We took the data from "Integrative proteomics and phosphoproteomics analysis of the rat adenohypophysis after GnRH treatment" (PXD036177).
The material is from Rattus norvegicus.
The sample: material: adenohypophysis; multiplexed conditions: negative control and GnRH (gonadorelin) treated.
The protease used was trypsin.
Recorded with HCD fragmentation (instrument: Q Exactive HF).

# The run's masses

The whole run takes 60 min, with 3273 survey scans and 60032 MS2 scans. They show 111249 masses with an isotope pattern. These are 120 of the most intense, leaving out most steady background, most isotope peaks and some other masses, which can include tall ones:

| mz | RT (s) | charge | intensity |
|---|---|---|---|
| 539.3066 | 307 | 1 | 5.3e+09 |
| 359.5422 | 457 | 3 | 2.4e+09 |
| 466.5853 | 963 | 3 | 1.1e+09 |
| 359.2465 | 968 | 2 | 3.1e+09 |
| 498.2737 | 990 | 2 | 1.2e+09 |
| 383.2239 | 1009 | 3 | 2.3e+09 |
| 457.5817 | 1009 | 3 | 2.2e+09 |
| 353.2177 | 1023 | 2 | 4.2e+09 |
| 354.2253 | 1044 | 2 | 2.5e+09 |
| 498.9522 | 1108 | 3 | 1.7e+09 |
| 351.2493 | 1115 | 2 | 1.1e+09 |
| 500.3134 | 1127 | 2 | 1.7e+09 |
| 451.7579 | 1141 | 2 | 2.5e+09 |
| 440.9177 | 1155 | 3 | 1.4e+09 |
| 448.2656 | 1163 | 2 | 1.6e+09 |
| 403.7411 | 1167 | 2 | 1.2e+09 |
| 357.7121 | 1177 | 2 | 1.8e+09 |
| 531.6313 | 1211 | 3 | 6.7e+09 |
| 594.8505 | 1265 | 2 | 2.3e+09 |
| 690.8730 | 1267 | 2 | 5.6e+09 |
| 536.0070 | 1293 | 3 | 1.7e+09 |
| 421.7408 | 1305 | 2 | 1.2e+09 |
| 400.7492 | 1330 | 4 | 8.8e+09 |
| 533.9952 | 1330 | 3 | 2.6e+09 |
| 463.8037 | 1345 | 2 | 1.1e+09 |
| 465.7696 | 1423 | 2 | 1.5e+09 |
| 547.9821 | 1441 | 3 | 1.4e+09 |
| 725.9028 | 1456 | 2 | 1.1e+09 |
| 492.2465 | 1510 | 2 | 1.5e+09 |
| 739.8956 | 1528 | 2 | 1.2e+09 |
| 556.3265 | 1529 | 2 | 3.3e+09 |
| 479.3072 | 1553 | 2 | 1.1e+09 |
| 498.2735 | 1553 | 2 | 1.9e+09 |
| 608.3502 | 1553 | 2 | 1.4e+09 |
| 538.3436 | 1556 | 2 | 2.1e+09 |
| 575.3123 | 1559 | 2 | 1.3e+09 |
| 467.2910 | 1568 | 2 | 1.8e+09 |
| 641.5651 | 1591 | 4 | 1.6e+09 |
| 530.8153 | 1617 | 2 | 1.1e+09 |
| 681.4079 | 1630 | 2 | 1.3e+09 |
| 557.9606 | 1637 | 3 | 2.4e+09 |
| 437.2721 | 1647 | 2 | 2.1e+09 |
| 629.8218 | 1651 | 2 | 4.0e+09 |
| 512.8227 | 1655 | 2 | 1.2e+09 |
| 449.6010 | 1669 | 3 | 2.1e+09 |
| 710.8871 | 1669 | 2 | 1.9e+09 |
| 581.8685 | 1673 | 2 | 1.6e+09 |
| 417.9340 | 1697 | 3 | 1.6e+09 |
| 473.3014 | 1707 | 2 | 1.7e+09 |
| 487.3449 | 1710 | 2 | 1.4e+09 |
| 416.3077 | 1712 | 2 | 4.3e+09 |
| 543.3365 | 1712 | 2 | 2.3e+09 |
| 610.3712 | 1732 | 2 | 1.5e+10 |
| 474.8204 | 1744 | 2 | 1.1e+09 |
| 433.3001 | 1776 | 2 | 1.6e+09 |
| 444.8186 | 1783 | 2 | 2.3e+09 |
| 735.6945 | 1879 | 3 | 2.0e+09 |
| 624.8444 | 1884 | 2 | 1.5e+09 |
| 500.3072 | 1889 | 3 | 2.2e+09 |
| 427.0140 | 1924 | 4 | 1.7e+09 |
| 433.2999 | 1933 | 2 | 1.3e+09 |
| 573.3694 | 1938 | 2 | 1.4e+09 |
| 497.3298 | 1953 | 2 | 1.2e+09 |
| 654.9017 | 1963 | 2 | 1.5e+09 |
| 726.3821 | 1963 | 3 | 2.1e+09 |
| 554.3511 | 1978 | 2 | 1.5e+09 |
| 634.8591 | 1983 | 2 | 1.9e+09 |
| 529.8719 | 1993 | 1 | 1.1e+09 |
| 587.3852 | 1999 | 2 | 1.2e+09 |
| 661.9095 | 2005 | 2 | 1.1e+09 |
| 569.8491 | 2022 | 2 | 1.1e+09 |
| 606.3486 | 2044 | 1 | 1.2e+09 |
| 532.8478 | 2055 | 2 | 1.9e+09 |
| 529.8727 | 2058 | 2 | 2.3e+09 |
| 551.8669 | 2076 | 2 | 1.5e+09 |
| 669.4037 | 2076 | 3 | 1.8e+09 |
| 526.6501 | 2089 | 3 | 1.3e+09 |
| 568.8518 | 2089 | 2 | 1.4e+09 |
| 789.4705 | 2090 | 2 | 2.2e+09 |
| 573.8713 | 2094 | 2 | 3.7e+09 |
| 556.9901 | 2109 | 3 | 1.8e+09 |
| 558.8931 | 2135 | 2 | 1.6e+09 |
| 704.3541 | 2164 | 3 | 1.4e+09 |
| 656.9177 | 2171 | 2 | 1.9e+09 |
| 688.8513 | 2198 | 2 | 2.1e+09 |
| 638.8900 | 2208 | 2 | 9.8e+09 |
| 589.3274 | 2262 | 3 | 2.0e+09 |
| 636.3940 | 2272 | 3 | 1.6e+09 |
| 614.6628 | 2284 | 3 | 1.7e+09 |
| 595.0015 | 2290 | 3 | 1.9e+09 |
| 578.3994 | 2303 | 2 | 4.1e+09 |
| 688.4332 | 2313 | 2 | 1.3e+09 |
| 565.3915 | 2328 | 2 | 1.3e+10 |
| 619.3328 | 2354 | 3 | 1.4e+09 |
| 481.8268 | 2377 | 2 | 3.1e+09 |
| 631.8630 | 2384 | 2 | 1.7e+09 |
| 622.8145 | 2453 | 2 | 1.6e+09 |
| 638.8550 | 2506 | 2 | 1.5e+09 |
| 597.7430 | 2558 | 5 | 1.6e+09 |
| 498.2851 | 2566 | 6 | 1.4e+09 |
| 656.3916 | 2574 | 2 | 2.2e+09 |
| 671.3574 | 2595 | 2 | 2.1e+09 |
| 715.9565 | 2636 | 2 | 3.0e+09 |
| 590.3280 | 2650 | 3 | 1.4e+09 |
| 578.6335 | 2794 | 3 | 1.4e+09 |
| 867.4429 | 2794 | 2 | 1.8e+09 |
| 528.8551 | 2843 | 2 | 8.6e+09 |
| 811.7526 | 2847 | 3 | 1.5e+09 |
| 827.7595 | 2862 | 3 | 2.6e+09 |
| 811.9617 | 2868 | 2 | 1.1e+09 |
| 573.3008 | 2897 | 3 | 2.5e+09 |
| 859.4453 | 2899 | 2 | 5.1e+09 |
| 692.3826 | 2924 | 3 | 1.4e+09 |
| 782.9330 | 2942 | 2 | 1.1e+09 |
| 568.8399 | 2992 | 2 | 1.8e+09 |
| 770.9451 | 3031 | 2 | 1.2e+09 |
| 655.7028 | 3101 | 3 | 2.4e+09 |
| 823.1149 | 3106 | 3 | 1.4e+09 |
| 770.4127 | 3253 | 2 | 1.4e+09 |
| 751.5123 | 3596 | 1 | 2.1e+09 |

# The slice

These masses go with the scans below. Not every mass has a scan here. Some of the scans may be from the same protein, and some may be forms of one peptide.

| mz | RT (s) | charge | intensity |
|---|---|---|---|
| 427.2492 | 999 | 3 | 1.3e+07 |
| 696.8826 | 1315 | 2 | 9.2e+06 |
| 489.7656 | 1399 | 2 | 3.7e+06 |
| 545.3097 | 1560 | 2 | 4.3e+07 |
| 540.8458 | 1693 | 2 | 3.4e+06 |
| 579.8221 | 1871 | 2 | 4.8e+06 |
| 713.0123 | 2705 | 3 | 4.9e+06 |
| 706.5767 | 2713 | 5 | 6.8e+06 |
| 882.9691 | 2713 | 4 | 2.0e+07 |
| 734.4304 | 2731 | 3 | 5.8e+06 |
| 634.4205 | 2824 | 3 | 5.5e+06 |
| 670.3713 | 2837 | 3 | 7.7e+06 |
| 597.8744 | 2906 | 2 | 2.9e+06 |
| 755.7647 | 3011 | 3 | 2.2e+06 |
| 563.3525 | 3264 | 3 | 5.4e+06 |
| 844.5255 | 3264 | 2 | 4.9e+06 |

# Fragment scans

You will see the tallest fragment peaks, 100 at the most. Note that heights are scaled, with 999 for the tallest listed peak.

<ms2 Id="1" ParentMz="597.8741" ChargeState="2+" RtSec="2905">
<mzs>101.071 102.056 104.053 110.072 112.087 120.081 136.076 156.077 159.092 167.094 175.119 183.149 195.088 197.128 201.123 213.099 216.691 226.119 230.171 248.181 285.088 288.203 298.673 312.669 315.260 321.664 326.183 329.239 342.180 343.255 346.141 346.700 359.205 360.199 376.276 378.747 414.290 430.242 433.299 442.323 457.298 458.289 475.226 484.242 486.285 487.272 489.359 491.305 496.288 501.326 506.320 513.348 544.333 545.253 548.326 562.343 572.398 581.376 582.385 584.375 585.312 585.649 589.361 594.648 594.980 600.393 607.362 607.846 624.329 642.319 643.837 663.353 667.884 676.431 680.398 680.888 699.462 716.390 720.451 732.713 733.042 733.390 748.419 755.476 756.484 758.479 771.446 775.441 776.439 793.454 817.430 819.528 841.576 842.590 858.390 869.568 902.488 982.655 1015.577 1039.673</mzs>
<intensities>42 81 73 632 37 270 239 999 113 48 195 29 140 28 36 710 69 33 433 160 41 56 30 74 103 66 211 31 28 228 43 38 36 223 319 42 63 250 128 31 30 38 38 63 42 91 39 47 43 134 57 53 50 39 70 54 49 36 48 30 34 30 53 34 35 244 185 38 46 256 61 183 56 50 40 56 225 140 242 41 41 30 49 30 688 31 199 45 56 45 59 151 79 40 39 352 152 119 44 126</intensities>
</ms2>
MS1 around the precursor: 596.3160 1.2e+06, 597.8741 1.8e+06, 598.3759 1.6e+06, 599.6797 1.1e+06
Peak annotations: 110.07 imm(H), 156.08 y(1), 195.09 y(2)-H2O, 213.10 y(2), 230.17 cleaved tag, 315.26 a(1), 326.18 y(3), 343.26 b(1), 414.29 b(2), 496.29 y(5), 501.33 b(3), 572.40 a(4), 582.39 b(4)-H2O, 589.36 parent-NH3++, 600.39 b(4), 699.46 b(5), 756.48 b(6), 841.58 a(7), 869.57 b(7), 982.66 b(8), 1039.67 b(9)
Assignment: (+229.16)-IASVVGILGH
Assignment confidence: high, 99%
Protein: Similar to RIKEN cDNA 1110055N21 (Predicted) (Ints5, A6HZX2)

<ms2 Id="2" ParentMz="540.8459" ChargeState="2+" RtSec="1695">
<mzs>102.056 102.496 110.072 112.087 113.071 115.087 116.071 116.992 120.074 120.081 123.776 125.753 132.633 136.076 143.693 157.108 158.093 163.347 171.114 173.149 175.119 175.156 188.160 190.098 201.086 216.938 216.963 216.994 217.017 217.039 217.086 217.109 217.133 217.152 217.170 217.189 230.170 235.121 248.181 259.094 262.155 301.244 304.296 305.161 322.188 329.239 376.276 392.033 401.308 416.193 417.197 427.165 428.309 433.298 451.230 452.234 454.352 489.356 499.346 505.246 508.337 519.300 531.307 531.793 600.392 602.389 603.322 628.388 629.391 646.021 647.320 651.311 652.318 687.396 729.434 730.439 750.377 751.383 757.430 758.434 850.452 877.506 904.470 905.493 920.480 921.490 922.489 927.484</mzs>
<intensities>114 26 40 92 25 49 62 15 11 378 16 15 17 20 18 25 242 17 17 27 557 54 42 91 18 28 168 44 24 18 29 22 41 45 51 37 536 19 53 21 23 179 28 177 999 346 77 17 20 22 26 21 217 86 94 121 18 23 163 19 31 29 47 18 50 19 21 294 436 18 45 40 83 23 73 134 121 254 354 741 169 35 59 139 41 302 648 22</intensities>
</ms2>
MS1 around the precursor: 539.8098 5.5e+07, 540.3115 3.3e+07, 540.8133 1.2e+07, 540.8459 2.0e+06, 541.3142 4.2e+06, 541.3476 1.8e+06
Peak annotations: no ion series assigned
Assignment: no reliable match
Some peaks fit a peptide that may have been co-isolated: (+229.16)-VVAEEFR, charge 2, m/z 539.81; its peaks: 175.12 y(1), 322.19 y(2), 428.31 b(2), 451.23 y(3), 499.35 b(3), 628.39 b(4), 651.31 y(5), 750.38 y(6), 757.43 b(5)

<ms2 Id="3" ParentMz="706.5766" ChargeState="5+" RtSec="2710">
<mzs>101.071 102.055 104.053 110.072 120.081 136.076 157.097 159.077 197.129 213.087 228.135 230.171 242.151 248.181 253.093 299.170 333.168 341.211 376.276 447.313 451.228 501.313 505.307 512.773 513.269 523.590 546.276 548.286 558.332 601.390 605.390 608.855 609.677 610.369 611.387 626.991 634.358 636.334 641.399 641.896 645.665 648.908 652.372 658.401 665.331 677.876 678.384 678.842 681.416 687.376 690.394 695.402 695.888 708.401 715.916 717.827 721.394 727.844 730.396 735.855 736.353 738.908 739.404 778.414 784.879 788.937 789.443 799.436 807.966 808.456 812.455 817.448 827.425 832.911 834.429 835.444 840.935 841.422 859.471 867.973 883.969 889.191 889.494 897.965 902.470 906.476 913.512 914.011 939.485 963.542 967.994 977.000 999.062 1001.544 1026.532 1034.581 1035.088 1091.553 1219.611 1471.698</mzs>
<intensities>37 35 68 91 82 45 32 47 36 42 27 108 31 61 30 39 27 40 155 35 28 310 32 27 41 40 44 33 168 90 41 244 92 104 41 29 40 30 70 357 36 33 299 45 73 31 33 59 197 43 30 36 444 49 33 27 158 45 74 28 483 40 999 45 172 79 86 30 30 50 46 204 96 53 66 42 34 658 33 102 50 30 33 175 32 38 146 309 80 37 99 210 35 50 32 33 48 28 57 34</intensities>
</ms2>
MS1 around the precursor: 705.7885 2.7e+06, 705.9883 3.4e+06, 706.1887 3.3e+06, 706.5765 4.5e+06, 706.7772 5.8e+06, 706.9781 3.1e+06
Peak annotations: 101.07 imm(Q), 110.07 imm(H), 120.08 imm(F), 157.10 int. GV, 159.08 int. TG, 213.09 int. DP, 230.17 cleaved tag, 242.15 int. LQ, 253.09 int. HD, 376.28 y(1), 501.31 y(6)++, 558.33 y(7)++, 601.39 y(3), 608.86 y(8)++, 652.37 y(9)++, 665.33 b(3), 678.84 b(9)++, 687.38 y(10)-NH3++, 695.89 y(10)++, 727.84 b(10)-NH3++, 730.40 y(11)-H2O++, 736.35 b(10)++, 739.40 y(11)++, 778.41 b(4), 784.88 b(11)++, 788.94 y(12)++, 789.44 y(12)++ isotope, 817.45 y(13)++, 832.91 b(12)-NH3++, 841.42 b(12)++, 867.97 y(14)++, 897.97 b(13)++, 906.48 b(5), 939.49 b(14)-H2O++, 967.99 b(15)-H2O++, 977.00 b(15)++, 1026.53 b(16)++, 1091.55 b(7), 1219.61 b(8), 1471.70 b(10)
Assignment: (+229.16)-QFC(+57.02)LQNAQHDPLLTGVSSSTNPFRPQK(+229.16)
Assignment confidence: high, 99%
Protein: Guanine nucleotide-binding protein G(I)/G(S)/G(O) subunit gamma-5 (Gng5, P63219)

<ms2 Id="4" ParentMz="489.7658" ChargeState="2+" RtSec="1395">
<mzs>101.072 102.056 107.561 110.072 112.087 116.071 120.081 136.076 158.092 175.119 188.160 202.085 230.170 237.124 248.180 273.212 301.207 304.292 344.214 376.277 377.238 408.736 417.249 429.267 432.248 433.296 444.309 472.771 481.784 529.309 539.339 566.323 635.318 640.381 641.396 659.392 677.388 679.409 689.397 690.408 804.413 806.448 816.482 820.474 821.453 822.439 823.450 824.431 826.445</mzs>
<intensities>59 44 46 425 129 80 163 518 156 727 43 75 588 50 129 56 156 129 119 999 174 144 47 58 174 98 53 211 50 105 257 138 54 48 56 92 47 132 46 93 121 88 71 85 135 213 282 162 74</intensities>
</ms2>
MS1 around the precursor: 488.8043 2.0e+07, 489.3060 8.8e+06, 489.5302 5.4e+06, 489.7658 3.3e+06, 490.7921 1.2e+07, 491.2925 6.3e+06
Peak annotations: no ion series assigned
Assignment: unknown

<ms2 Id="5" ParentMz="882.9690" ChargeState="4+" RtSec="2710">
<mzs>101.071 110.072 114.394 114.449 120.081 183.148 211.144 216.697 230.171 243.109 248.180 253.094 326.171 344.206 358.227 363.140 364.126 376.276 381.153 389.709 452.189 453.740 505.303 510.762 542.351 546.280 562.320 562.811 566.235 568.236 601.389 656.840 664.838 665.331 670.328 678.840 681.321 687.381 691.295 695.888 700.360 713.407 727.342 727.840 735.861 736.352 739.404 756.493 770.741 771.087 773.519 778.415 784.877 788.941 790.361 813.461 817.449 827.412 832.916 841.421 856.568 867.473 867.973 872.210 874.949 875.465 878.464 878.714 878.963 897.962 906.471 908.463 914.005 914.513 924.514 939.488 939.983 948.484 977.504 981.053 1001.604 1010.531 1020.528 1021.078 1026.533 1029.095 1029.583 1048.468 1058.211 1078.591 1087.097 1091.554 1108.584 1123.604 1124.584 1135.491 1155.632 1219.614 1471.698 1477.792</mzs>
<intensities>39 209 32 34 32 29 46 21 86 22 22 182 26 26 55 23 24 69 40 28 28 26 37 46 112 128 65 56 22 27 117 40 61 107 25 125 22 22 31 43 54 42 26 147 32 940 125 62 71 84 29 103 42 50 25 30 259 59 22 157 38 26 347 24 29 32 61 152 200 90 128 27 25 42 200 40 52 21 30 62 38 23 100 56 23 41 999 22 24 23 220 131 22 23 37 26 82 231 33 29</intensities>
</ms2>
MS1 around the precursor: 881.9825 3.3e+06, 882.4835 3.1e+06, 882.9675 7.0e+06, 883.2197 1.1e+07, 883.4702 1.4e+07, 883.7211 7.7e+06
The same neutral mass as scan 3, at another charge and at about the same time. The peaks in common include scan 3's b(16)++, y(1), y(3), y(10)++, y(11)++, y(12)++, y(13)++ and y(14)++.
Peak annotations: 101.07 imm(Q), 110.07 imm(H), 120.08 imm(F), 183.15 int. PL-CO, 211.14 int. PL, 230.17 cleaved tag, 243.11 int. QN, 253.09 int. HD, 326.17 int. DPL, 358.23 b(1), 376.28 y(1), 381.15 int. QHD, 452.19 int. AQHD, 505.30 b(2), 601.39 y(3), 665.33 b(3), 670.33 b(9)-NH3++, 678.84 b(9)++, 687.38 y(10)-NH3++, 695.89 y(10)++, 727.34 b(10)-H2O++, 727.84 b(10)-NH3++, 736.35 b(10)++, 739.40 y(11)++, 778.42 b(4), 784.88 b(11)++, 788.94 y(12)++, 817.45 y(13)++, 832.92 b(12)-NH3++, 841.42 b(12)++, 867.97 y(14)++, 878.46 parent-H2O++++, 878.71 parent-NH3++++, 878.96 parent-NH3++++ isotope, 897.96 b(13)++, 906.47 b(5), 924.51 y(15)++, 939.49 b(14)-H2O++, 939.98 b(14)-NH3++, 948.48 b(14)++, 981.05 y(16)++, 1001.60 y(6), 1021.08 y(17)-NH3++, 1026.53 b(16)++, 1029.58 y(17)++, 1078.59 y(18)-NH3++, 1087.10 y(18)++, 1091.55 b(7), 1155.63 y(19)++, 1219.61 b(8), 1471.70 b(10), 1477.79 y(11)
Assignment: (+229.16)-QFC(+57.02)LQNAQHDPLLTGVSSSTNPFRPQK(+229.16)
Assignment confidence: high, 99%
Protein: Guanine nucleotide-binding protein G(I)/G(S)/G(O) subunit gamma-5 (Gng5, P63219)

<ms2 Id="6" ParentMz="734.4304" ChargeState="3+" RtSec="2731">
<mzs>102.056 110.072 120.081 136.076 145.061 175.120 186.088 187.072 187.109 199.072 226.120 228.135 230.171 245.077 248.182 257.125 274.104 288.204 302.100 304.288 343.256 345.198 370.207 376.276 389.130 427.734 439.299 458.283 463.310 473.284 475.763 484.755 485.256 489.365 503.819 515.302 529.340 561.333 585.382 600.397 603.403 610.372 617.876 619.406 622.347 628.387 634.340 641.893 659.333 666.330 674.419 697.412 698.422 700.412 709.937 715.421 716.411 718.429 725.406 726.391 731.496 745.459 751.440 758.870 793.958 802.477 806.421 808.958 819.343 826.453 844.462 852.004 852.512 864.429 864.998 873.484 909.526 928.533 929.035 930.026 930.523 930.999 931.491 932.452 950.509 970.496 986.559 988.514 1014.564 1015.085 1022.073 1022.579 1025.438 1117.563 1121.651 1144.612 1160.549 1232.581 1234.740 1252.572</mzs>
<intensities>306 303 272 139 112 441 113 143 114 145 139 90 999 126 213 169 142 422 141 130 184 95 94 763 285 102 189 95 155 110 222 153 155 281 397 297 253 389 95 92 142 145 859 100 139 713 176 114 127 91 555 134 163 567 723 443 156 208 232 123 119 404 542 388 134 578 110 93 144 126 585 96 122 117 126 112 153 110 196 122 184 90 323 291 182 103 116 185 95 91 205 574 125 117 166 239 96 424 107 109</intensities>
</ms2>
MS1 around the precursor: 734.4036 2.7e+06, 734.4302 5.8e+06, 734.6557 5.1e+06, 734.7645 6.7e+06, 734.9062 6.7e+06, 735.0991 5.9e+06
Peak annotations: 102.06 imm(E), 120.08 imm(F), 175.12 y(1), 230.17 cleaved tag, 343.26 b(1), 473.28 y(4), 529.34 b(5)++, 585.38 b(3), 641.89 b(7)++, 700.41 b(4), 751.44 y(11)++, 806.42 y(7), 808.96 y(12)++, 865.00 b(11)++, 873.48 y(13)++, 929.04 b(12)++, 930.03 y(14)++, 930.52 y(14)++ isotope, 1144.61 y(10)
Assignment: (+229.16)-LLEDK(+229.16)PQIFGEQVAR
Assignment confidence: high, 99%
Protein: Potassium channel tetramerization domain containing 14 (Kctd14, F1M0C4)

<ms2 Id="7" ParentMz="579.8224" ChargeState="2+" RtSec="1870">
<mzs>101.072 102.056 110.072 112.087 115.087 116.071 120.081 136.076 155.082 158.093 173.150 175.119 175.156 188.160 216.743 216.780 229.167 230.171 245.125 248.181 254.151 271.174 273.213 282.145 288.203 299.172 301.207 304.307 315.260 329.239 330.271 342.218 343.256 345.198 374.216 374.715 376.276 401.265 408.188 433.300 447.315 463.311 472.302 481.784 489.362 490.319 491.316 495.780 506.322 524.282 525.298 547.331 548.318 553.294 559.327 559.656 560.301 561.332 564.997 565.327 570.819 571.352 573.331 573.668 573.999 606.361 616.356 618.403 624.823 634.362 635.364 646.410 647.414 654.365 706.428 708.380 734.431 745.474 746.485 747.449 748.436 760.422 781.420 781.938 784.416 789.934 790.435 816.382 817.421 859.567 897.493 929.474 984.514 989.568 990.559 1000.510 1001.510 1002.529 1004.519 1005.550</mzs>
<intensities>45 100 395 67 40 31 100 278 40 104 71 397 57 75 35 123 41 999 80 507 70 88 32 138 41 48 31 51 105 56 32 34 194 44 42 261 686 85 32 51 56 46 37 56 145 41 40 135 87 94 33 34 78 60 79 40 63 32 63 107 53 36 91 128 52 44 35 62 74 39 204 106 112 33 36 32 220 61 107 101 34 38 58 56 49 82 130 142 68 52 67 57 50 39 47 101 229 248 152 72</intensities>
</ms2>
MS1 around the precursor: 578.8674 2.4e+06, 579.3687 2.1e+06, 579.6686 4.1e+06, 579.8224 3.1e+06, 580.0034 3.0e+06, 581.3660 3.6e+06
Peak annotations: 102.06 imm(E), 112.09 imm(R-NH3), 136.08 imm(Y), 158.09 y(1)-NH3, 175.12 y(1), 230.17 cleaved tag, 245.13 y(2)-NH3, 315.26 a(1), 343.26 b(1), 408.19 y(3)-NH3, 506.32 b(2), 524.28 y(4), 570.82 parent-H2O++, 635.36 b(3), 734.43 b(4), 816.38 y(6), 897.49 b(5), 984.51 b(6)
Assignment: (+229.16)-IYEVYSR
Assignment confidence: high, 99%
Protein: Rho guanine nucleotide exchange factor 11 (Arhgef11, F1LQS9)

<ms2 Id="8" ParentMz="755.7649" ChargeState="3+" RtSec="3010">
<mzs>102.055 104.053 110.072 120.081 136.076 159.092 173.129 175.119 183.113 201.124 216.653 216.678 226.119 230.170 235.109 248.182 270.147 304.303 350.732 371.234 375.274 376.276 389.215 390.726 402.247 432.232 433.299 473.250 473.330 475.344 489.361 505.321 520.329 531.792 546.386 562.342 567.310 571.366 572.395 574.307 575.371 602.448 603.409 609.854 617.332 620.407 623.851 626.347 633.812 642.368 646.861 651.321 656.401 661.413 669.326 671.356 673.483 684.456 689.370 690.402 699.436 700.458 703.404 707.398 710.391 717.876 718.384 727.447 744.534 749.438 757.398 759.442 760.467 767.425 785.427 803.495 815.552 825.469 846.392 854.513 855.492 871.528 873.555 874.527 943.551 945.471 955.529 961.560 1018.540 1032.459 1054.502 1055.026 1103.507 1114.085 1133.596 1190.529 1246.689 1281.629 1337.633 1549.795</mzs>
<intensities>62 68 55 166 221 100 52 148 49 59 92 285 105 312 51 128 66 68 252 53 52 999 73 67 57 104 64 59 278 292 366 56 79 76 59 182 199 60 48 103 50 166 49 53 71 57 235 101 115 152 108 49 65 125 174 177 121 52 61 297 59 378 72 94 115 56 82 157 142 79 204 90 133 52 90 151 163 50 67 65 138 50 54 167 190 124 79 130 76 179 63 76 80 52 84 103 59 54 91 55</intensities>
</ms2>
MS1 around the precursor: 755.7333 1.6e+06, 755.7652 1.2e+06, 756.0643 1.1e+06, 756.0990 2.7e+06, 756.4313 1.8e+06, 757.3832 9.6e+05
Peak annotations: 104.05 imm(M), 230.17 cleaved tag, 376.28 y(1), 489.36 y(2), 520.33 y(9)-NH3++, 571.37 b(3), 602.45 y(3), 673.48 y(4), 759.44 b(5), 815.55 y(6), 1337.63 b(11)
Assignment: (+229.16)-LIDSTSTM(+15.99)DGAIAAALLK(+229.16)
Assignment confidence: fairly high, 90%
Protein: SWI/SNF-related matrix-associated actin-dependent regulator of chromatin subfamily A containing DEAD/H box 1 (Smarcad1, D3Z9Z9)

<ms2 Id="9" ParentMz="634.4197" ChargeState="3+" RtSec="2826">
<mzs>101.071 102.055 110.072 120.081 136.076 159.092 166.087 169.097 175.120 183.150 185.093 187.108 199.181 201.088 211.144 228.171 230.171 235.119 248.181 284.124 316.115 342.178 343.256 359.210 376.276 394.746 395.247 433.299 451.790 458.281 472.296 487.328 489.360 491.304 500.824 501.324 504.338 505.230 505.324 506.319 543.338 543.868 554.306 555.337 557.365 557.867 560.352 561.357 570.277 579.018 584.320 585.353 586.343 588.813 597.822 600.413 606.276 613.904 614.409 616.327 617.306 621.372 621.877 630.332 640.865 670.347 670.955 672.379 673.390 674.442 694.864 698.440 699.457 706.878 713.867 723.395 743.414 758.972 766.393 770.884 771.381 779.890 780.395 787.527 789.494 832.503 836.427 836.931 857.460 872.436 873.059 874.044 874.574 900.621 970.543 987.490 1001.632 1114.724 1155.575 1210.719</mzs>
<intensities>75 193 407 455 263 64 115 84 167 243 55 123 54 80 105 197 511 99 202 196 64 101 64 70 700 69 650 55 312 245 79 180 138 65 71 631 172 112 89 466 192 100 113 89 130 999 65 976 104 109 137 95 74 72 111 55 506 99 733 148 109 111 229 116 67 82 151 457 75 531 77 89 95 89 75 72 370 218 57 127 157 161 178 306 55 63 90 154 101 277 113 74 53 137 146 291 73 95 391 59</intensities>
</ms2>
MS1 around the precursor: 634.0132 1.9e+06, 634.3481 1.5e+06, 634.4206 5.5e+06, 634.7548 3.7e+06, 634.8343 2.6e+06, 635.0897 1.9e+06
Peak annotations: 101.07 imm(Q), 230.17 cleaved tag, 376.28 y(1), 395.25 b(3)++, 451.79 b(4)++, 501.32 b(5)++, 504.34 y(2), 557.87 b(6)++, 561.36 y(3), 614.41 b(7)++, 670.96 b(8)++, 674.44 y(4), 699.46 b(9)++, 787.53 y(5), 789.49 b(3), 900.62 y(6), 1001.63 b(5), 1114.72 b(6)
Assignment: (+229.16)-K(+229.16)SDIVLLLGQK(+229.16)
Assignment confidence: high, 99%
Protein: Tyrosine-protein kinase Fer (Fer, P09760)

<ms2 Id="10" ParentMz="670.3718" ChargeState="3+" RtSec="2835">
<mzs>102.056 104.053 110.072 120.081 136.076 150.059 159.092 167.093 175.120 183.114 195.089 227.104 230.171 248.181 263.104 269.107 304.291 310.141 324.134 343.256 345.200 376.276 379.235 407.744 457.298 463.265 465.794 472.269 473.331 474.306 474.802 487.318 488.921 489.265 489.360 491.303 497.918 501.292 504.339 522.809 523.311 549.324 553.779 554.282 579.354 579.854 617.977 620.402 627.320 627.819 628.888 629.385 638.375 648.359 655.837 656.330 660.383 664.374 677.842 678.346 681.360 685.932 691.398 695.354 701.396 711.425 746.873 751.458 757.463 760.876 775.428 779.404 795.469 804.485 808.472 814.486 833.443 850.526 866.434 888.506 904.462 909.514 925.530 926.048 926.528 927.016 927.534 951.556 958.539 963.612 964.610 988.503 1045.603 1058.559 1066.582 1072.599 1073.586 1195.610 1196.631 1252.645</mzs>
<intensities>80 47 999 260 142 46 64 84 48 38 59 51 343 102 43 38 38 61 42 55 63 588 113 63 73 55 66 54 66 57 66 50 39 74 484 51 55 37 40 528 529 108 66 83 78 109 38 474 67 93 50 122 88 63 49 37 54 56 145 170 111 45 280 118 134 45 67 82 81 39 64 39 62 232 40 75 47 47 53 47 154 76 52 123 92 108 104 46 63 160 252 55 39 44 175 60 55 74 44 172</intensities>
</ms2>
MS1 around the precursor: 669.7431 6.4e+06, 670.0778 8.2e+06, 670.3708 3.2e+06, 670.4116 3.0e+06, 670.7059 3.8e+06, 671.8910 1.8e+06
Peak annotations: 102.06 imm(E), 104.05 imm(M), 110.07 imm(H), 120.08 imm(F), 136.08 imm(Y), 167.09 int. GH-CO, 195.09 int. GH, 230.17 cleaved tag, 263.10 int. FD, 269.11 int. HM, 324.13 int. EGH, 343.26 b(1), 376.28 y(1), 379.24 y(4)++, 407.74 y(5)++, 457.30 b(2), 463.27 y(6)-H2O++, 472.27 y(6)++, 489.36 y(2), 620.40 y(3), 664.37 parent-H2O+++, 691.40 b(4), 695.35 b(10)++, 757.46 y(4), 760.88 b(11)++, 804.49 b(5), 814.49 y(5), 951.56 b(6), 1058.56 y(7), 1066.58 b(7), 1195.61 b(8), 1252.65 b(9)
Assignment: (+229.16)-LNYAIFDEGHMLK(+229.16)
Assignment confidence: high, 99%
Protein: SWI/SNF-related matrix-associated actin-dependent regulator of chromatin subfamily A containing DEAD/H box 1 (Smarcad1, D3Z9Z9)

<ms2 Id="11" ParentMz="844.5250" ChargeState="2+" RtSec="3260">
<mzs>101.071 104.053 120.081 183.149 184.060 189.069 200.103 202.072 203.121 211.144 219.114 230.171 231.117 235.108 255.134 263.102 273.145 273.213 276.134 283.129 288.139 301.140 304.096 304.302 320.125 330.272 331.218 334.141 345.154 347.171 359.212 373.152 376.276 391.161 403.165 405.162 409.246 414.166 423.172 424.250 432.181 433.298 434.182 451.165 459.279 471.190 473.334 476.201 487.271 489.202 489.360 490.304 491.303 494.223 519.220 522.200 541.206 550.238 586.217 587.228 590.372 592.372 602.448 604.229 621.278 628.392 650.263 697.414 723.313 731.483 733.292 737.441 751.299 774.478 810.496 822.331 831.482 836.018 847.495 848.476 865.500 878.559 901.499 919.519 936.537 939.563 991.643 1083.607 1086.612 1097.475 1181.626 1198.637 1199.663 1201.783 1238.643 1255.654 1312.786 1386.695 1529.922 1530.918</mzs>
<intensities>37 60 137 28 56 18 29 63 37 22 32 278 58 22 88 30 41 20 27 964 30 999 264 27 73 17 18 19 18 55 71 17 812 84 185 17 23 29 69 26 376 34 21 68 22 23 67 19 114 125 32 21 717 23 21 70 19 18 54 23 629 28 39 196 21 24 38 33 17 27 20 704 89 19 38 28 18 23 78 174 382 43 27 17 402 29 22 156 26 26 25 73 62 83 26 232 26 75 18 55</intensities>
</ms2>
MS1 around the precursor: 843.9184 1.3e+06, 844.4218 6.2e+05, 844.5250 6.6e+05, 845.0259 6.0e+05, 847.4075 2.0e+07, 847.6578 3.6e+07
Peak annotations: 101.07 imm(Q), 120.08 imm(F), 230.17 cleaved tag, 331.22 a(1), 359.21 b(1), 376.28 y(1), 459.28 a(2), 487.27 b(2), 489.36 y(2), 602.45 y(3), 697.41 b(4), 731.48 y(4), 810.50 b(5), 836.02 parent-NH3++, 878.56 y(5), 939.56 b(6)-H2O, 991.64 y(6), 1086.61 b(7), 1201.78 y(8), 1312.79 b(9)
Assignment: (+229.16)-EQPLLFELLK(+229.16)
Assignment confidence: fairly high, 90%
Protein: Similar to RIKEN cDNA 1110055N21 (Predicted) (Ints5, A6HZX2)

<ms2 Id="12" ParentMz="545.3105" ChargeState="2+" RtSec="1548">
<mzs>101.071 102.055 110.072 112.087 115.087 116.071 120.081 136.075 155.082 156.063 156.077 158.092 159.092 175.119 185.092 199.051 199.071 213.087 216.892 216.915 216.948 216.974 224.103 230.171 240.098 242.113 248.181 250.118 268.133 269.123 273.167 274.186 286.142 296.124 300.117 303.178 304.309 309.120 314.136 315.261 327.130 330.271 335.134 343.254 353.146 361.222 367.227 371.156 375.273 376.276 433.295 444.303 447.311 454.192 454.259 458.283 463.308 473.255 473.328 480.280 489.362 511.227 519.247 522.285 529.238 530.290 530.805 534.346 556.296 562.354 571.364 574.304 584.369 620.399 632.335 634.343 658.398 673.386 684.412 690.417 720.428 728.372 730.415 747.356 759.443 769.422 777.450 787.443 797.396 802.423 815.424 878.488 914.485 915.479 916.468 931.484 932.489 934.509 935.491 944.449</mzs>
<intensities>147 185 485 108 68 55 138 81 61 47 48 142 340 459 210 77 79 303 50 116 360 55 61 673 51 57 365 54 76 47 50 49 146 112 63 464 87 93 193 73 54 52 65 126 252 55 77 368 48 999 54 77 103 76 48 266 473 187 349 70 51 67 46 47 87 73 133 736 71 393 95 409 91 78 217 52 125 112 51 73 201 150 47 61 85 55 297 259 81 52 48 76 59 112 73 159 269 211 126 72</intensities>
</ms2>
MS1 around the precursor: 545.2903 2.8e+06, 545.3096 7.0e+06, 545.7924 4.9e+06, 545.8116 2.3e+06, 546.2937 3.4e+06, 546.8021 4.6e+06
Peak annotations: 101.07 imm(Q), 102.06 imm(E), 112.09 imm(R-NH3), 158.09 y(1)-NH3, 175.12 y(1), 230.17 cleaved tag, 303.18 y(2), 315.26 a(1), 343.25 b(1), 458.28 b(2), 519.25 y(4), 571.36 b(3), 632.34 y(5), 658.40 b(4), 747.36 y(6), 759.44 a(5), 769.42 b(5)-H2O, 787.44 b(5)
Assignment: (+229.16)-LDLSEQR
Assignment confidence: high, 99%
Protein: NFKB inhibitor interacting Ras-like 1 (Nkiras1, A0A8I6APQ3)

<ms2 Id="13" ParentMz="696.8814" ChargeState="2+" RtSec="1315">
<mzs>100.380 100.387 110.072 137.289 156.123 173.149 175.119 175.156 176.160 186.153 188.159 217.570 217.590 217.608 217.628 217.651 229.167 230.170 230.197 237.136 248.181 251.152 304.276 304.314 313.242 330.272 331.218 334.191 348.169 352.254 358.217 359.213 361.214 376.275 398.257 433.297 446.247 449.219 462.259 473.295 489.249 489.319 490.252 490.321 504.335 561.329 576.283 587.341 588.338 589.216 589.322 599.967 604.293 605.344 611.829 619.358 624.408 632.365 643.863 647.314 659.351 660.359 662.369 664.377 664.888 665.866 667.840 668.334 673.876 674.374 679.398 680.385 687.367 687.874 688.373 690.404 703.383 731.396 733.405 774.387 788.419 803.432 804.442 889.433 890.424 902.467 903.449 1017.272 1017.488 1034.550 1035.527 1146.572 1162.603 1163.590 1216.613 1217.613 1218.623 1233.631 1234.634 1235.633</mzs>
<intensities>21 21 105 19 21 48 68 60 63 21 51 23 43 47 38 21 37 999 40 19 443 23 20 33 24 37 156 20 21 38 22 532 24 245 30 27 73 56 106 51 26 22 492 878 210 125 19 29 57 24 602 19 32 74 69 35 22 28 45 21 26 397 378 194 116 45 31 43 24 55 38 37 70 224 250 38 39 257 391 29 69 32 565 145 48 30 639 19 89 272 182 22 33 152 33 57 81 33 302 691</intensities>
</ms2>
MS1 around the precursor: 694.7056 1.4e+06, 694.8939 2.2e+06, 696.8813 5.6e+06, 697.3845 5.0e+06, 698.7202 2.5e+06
Peak annotations: 230.17 cleaved tag, 331.22 a(1), 359.21 b(1), 376.28 y(1), 462.26 a(2), 473.30 y(2)-NH3, 490.25 b(2), 490.32 y(2), 561.33 a(3), 587.34 y(3)-H2O, 589.32 b(3), 605.34 y(3), 632.37 a(4), 660.36 b(4), 662.37 y(4), 687.87 parent-H2O++, 688.37 parent-NH3++, 731.40 b(5), 733.41 y(5), 788.42 b(6), 804.44 y(6), 903.45 b(7), 1017.49 b(8), 1034.55 y(8)
Assignment: (+229.16)-EMVAAGDNK(+229.16)
Assignment confidence: high, 99%
Protein: Isoform 2 of Glutaminase kidney isoform, mitochondrial (Gls, P13264-2) (or a close relative)

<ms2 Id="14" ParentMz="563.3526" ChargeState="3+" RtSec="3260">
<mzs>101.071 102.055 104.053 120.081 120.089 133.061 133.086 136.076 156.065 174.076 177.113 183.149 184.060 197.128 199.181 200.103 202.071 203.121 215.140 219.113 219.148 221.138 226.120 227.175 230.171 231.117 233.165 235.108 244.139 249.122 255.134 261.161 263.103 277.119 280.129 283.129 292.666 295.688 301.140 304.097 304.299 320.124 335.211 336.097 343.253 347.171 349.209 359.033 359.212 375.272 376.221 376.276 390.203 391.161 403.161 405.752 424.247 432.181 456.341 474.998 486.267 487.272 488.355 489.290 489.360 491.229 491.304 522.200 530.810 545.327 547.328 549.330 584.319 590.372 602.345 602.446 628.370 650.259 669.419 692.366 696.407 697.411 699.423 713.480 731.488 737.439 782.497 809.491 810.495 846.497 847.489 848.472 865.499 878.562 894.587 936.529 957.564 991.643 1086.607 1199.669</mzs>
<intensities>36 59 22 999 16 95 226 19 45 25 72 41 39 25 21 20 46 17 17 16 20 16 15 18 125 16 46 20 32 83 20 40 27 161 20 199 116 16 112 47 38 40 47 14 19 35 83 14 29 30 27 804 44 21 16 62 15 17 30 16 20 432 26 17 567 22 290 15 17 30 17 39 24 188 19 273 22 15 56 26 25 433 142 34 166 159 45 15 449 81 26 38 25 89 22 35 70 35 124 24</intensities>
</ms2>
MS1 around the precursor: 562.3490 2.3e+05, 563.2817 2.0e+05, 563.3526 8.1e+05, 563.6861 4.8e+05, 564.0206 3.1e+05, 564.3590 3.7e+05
The same neutral mass as scan 11, in a different charge state and at about the same time. Recurring here: scan 11's b(5), b(7), y(1), y(2), y(3), y(4), y(5) and y(6).
Peak annotations: 101.07 imm(Q), 102.06 imm(E), 120.08 imm(F), 199.18 int. LL-CO, 226.12 int. QP, 227.18 int. LL, 230.17 cleaved tag, 233.17 int. LF-CO, 249.12 int. FE-CO, 261.16 int. LF, 277.12 int. FE, 359.21 b(1), 376.28 y(1), 390.20 int. LFE, 487.27 b(2), 489.36 y(2), 602.45 y(3), 669.42 a(4), 697.41 b(4), 713.48 y(4)-H2O, 731.49 y(4), 782.50 a(5), 810.50 b(5), 878.56 y(5), 957.56 b(6), 991.64 y(6), 1086.61 b(7)
Assignment: (+229.16)-EQPLLFELLK(+229.16)
Assignment confidence: high, 99%
Protein: Similar to RIKEN cDNA 1110055N21 (Predicted) (Ints5, A6HZX2)

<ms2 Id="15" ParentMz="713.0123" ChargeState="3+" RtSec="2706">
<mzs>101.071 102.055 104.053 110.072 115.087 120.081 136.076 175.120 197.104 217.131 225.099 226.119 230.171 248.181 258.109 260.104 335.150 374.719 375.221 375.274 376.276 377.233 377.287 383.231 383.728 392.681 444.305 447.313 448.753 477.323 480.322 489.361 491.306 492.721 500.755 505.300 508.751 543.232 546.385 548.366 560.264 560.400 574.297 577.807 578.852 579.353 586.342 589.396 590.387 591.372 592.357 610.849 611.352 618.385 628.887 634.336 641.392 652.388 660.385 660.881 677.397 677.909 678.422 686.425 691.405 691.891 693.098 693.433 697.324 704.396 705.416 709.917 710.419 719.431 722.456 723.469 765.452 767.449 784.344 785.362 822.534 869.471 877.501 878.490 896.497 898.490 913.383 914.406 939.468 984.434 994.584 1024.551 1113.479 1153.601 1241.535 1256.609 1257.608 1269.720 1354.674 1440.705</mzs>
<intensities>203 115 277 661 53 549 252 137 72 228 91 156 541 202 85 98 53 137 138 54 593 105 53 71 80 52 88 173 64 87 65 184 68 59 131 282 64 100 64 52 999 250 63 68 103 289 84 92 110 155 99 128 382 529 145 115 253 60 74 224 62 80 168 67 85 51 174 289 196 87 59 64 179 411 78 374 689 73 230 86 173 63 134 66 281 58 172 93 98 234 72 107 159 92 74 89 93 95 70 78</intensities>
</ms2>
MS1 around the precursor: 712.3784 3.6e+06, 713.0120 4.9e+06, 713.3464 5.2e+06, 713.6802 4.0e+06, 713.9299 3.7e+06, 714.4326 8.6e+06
Peak annotations: 101.07 imm(Q), 102.06 imm(E), 104.05 imm(M), 110.07 imm(H), 120.08 imm(F), 175.12 y(1), 230.17 cleaved tag, 335.15 y(2), 392.68 y(6)++, 492.72 y(8)++, 505.30 b(2), 543.23 y(4)-NH3, 560.26 y(4), 590.39 a(3), 618.39 b(3), 697.32 y(5), 765.45 b(4), 784.34 y(6), 878.49 b(5)-H2O, 896.50 b(5), 984.43 y(8), 1024.55 b(6), 1113.48 y(9), 1153.60 b(7), 1241.54 y(10), 1440.71 b(10)
Assignment: (+229.16)-FQLFMQEAESHPQC(+57.02)R
Assignment confidence: high, 99%
Protein: Rho guanine nucleotide exchange factor 11 (Arhgef11, F1LQS9)

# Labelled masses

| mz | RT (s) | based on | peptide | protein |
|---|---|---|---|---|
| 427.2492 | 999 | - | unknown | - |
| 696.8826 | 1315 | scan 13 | (+229.16)-EMVAAGDNK(+229.16) | Gls (or a close relative) |
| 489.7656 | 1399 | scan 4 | unknown | - |
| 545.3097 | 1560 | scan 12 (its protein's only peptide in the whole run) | (+229.16)-LDLSEQR | Nkiras1 (rests on one peptide) |
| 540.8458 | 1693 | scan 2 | unknown | - |
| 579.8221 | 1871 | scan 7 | (+229.16)-IYEVYSR | Arhgef11 |
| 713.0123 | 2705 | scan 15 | (+229.16)-FQLFMQEAESHPQC(+57.02)R | Arhgef11 |
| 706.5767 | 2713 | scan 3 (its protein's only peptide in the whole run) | (+229.16)-QFC(+57.02)LQNAQHDPLLTGVSSSTNPFRPQK(+229.16) | Gng5 (rests on one peptide) |
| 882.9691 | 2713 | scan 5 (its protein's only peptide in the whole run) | (+229.16)-QFC(+57.02)LQNAQHDPLLTGVSSSTNPFRPQK(+229.16) | Gng5 (rests on one peptide) |
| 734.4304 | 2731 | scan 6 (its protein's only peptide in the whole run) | (+229.16)-LLEDK(+229.16)PQIFGEQVAR | Kctd14 (rests on one peptide) |
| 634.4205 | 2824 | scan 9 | (+229.16)-K(+229.16)SDIVLLLGQK(+229.16) | Fer |
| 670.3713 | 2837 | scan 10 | (+229.16)-LNYAIFDEGHMLK(+229.16) | Smarcad1 |
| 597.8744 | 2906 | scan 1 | (+229.16)-IASVVGILGH | Ints5 |
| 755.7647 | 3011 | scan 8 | (+229.16)-LIDSTSTM(+15.99)DGAIAAALLK(+229.16) | Smarcad1 |
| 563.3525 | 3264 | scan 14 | (+229.16)-EQPLLFELLK(+229.16) | Ints5 |
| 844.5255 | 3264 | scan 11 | (+229.16)-EQPLLFELLK(+229.16) | Ints5 |

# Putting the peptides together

- Scans 1, 11 and 14: 2 peptides of Similar to RIKEN cDNA 1110055N21 (Predicted) (Ints5, A6HZX2). These scans cover residues 291-300 and 853-862 of its 1019 residues.
- Scans 7 and 15: 2 peptides of Rho guanine nucleotide exchange factor 11 (Arhgef11, F1LQS9). These scans cover residues 228-234 and 925-939 of its 1574 residues.
- Scans 8 and 10: 2 peptides of SWI/SNF-related matrix-associated actin-dependent regulator of chromatin subfamily A containing DEAD/H box 1 (Smarcad1, D3Z9Z9). These scans cover residues 179-196 and 620-632 of its 1024 residues.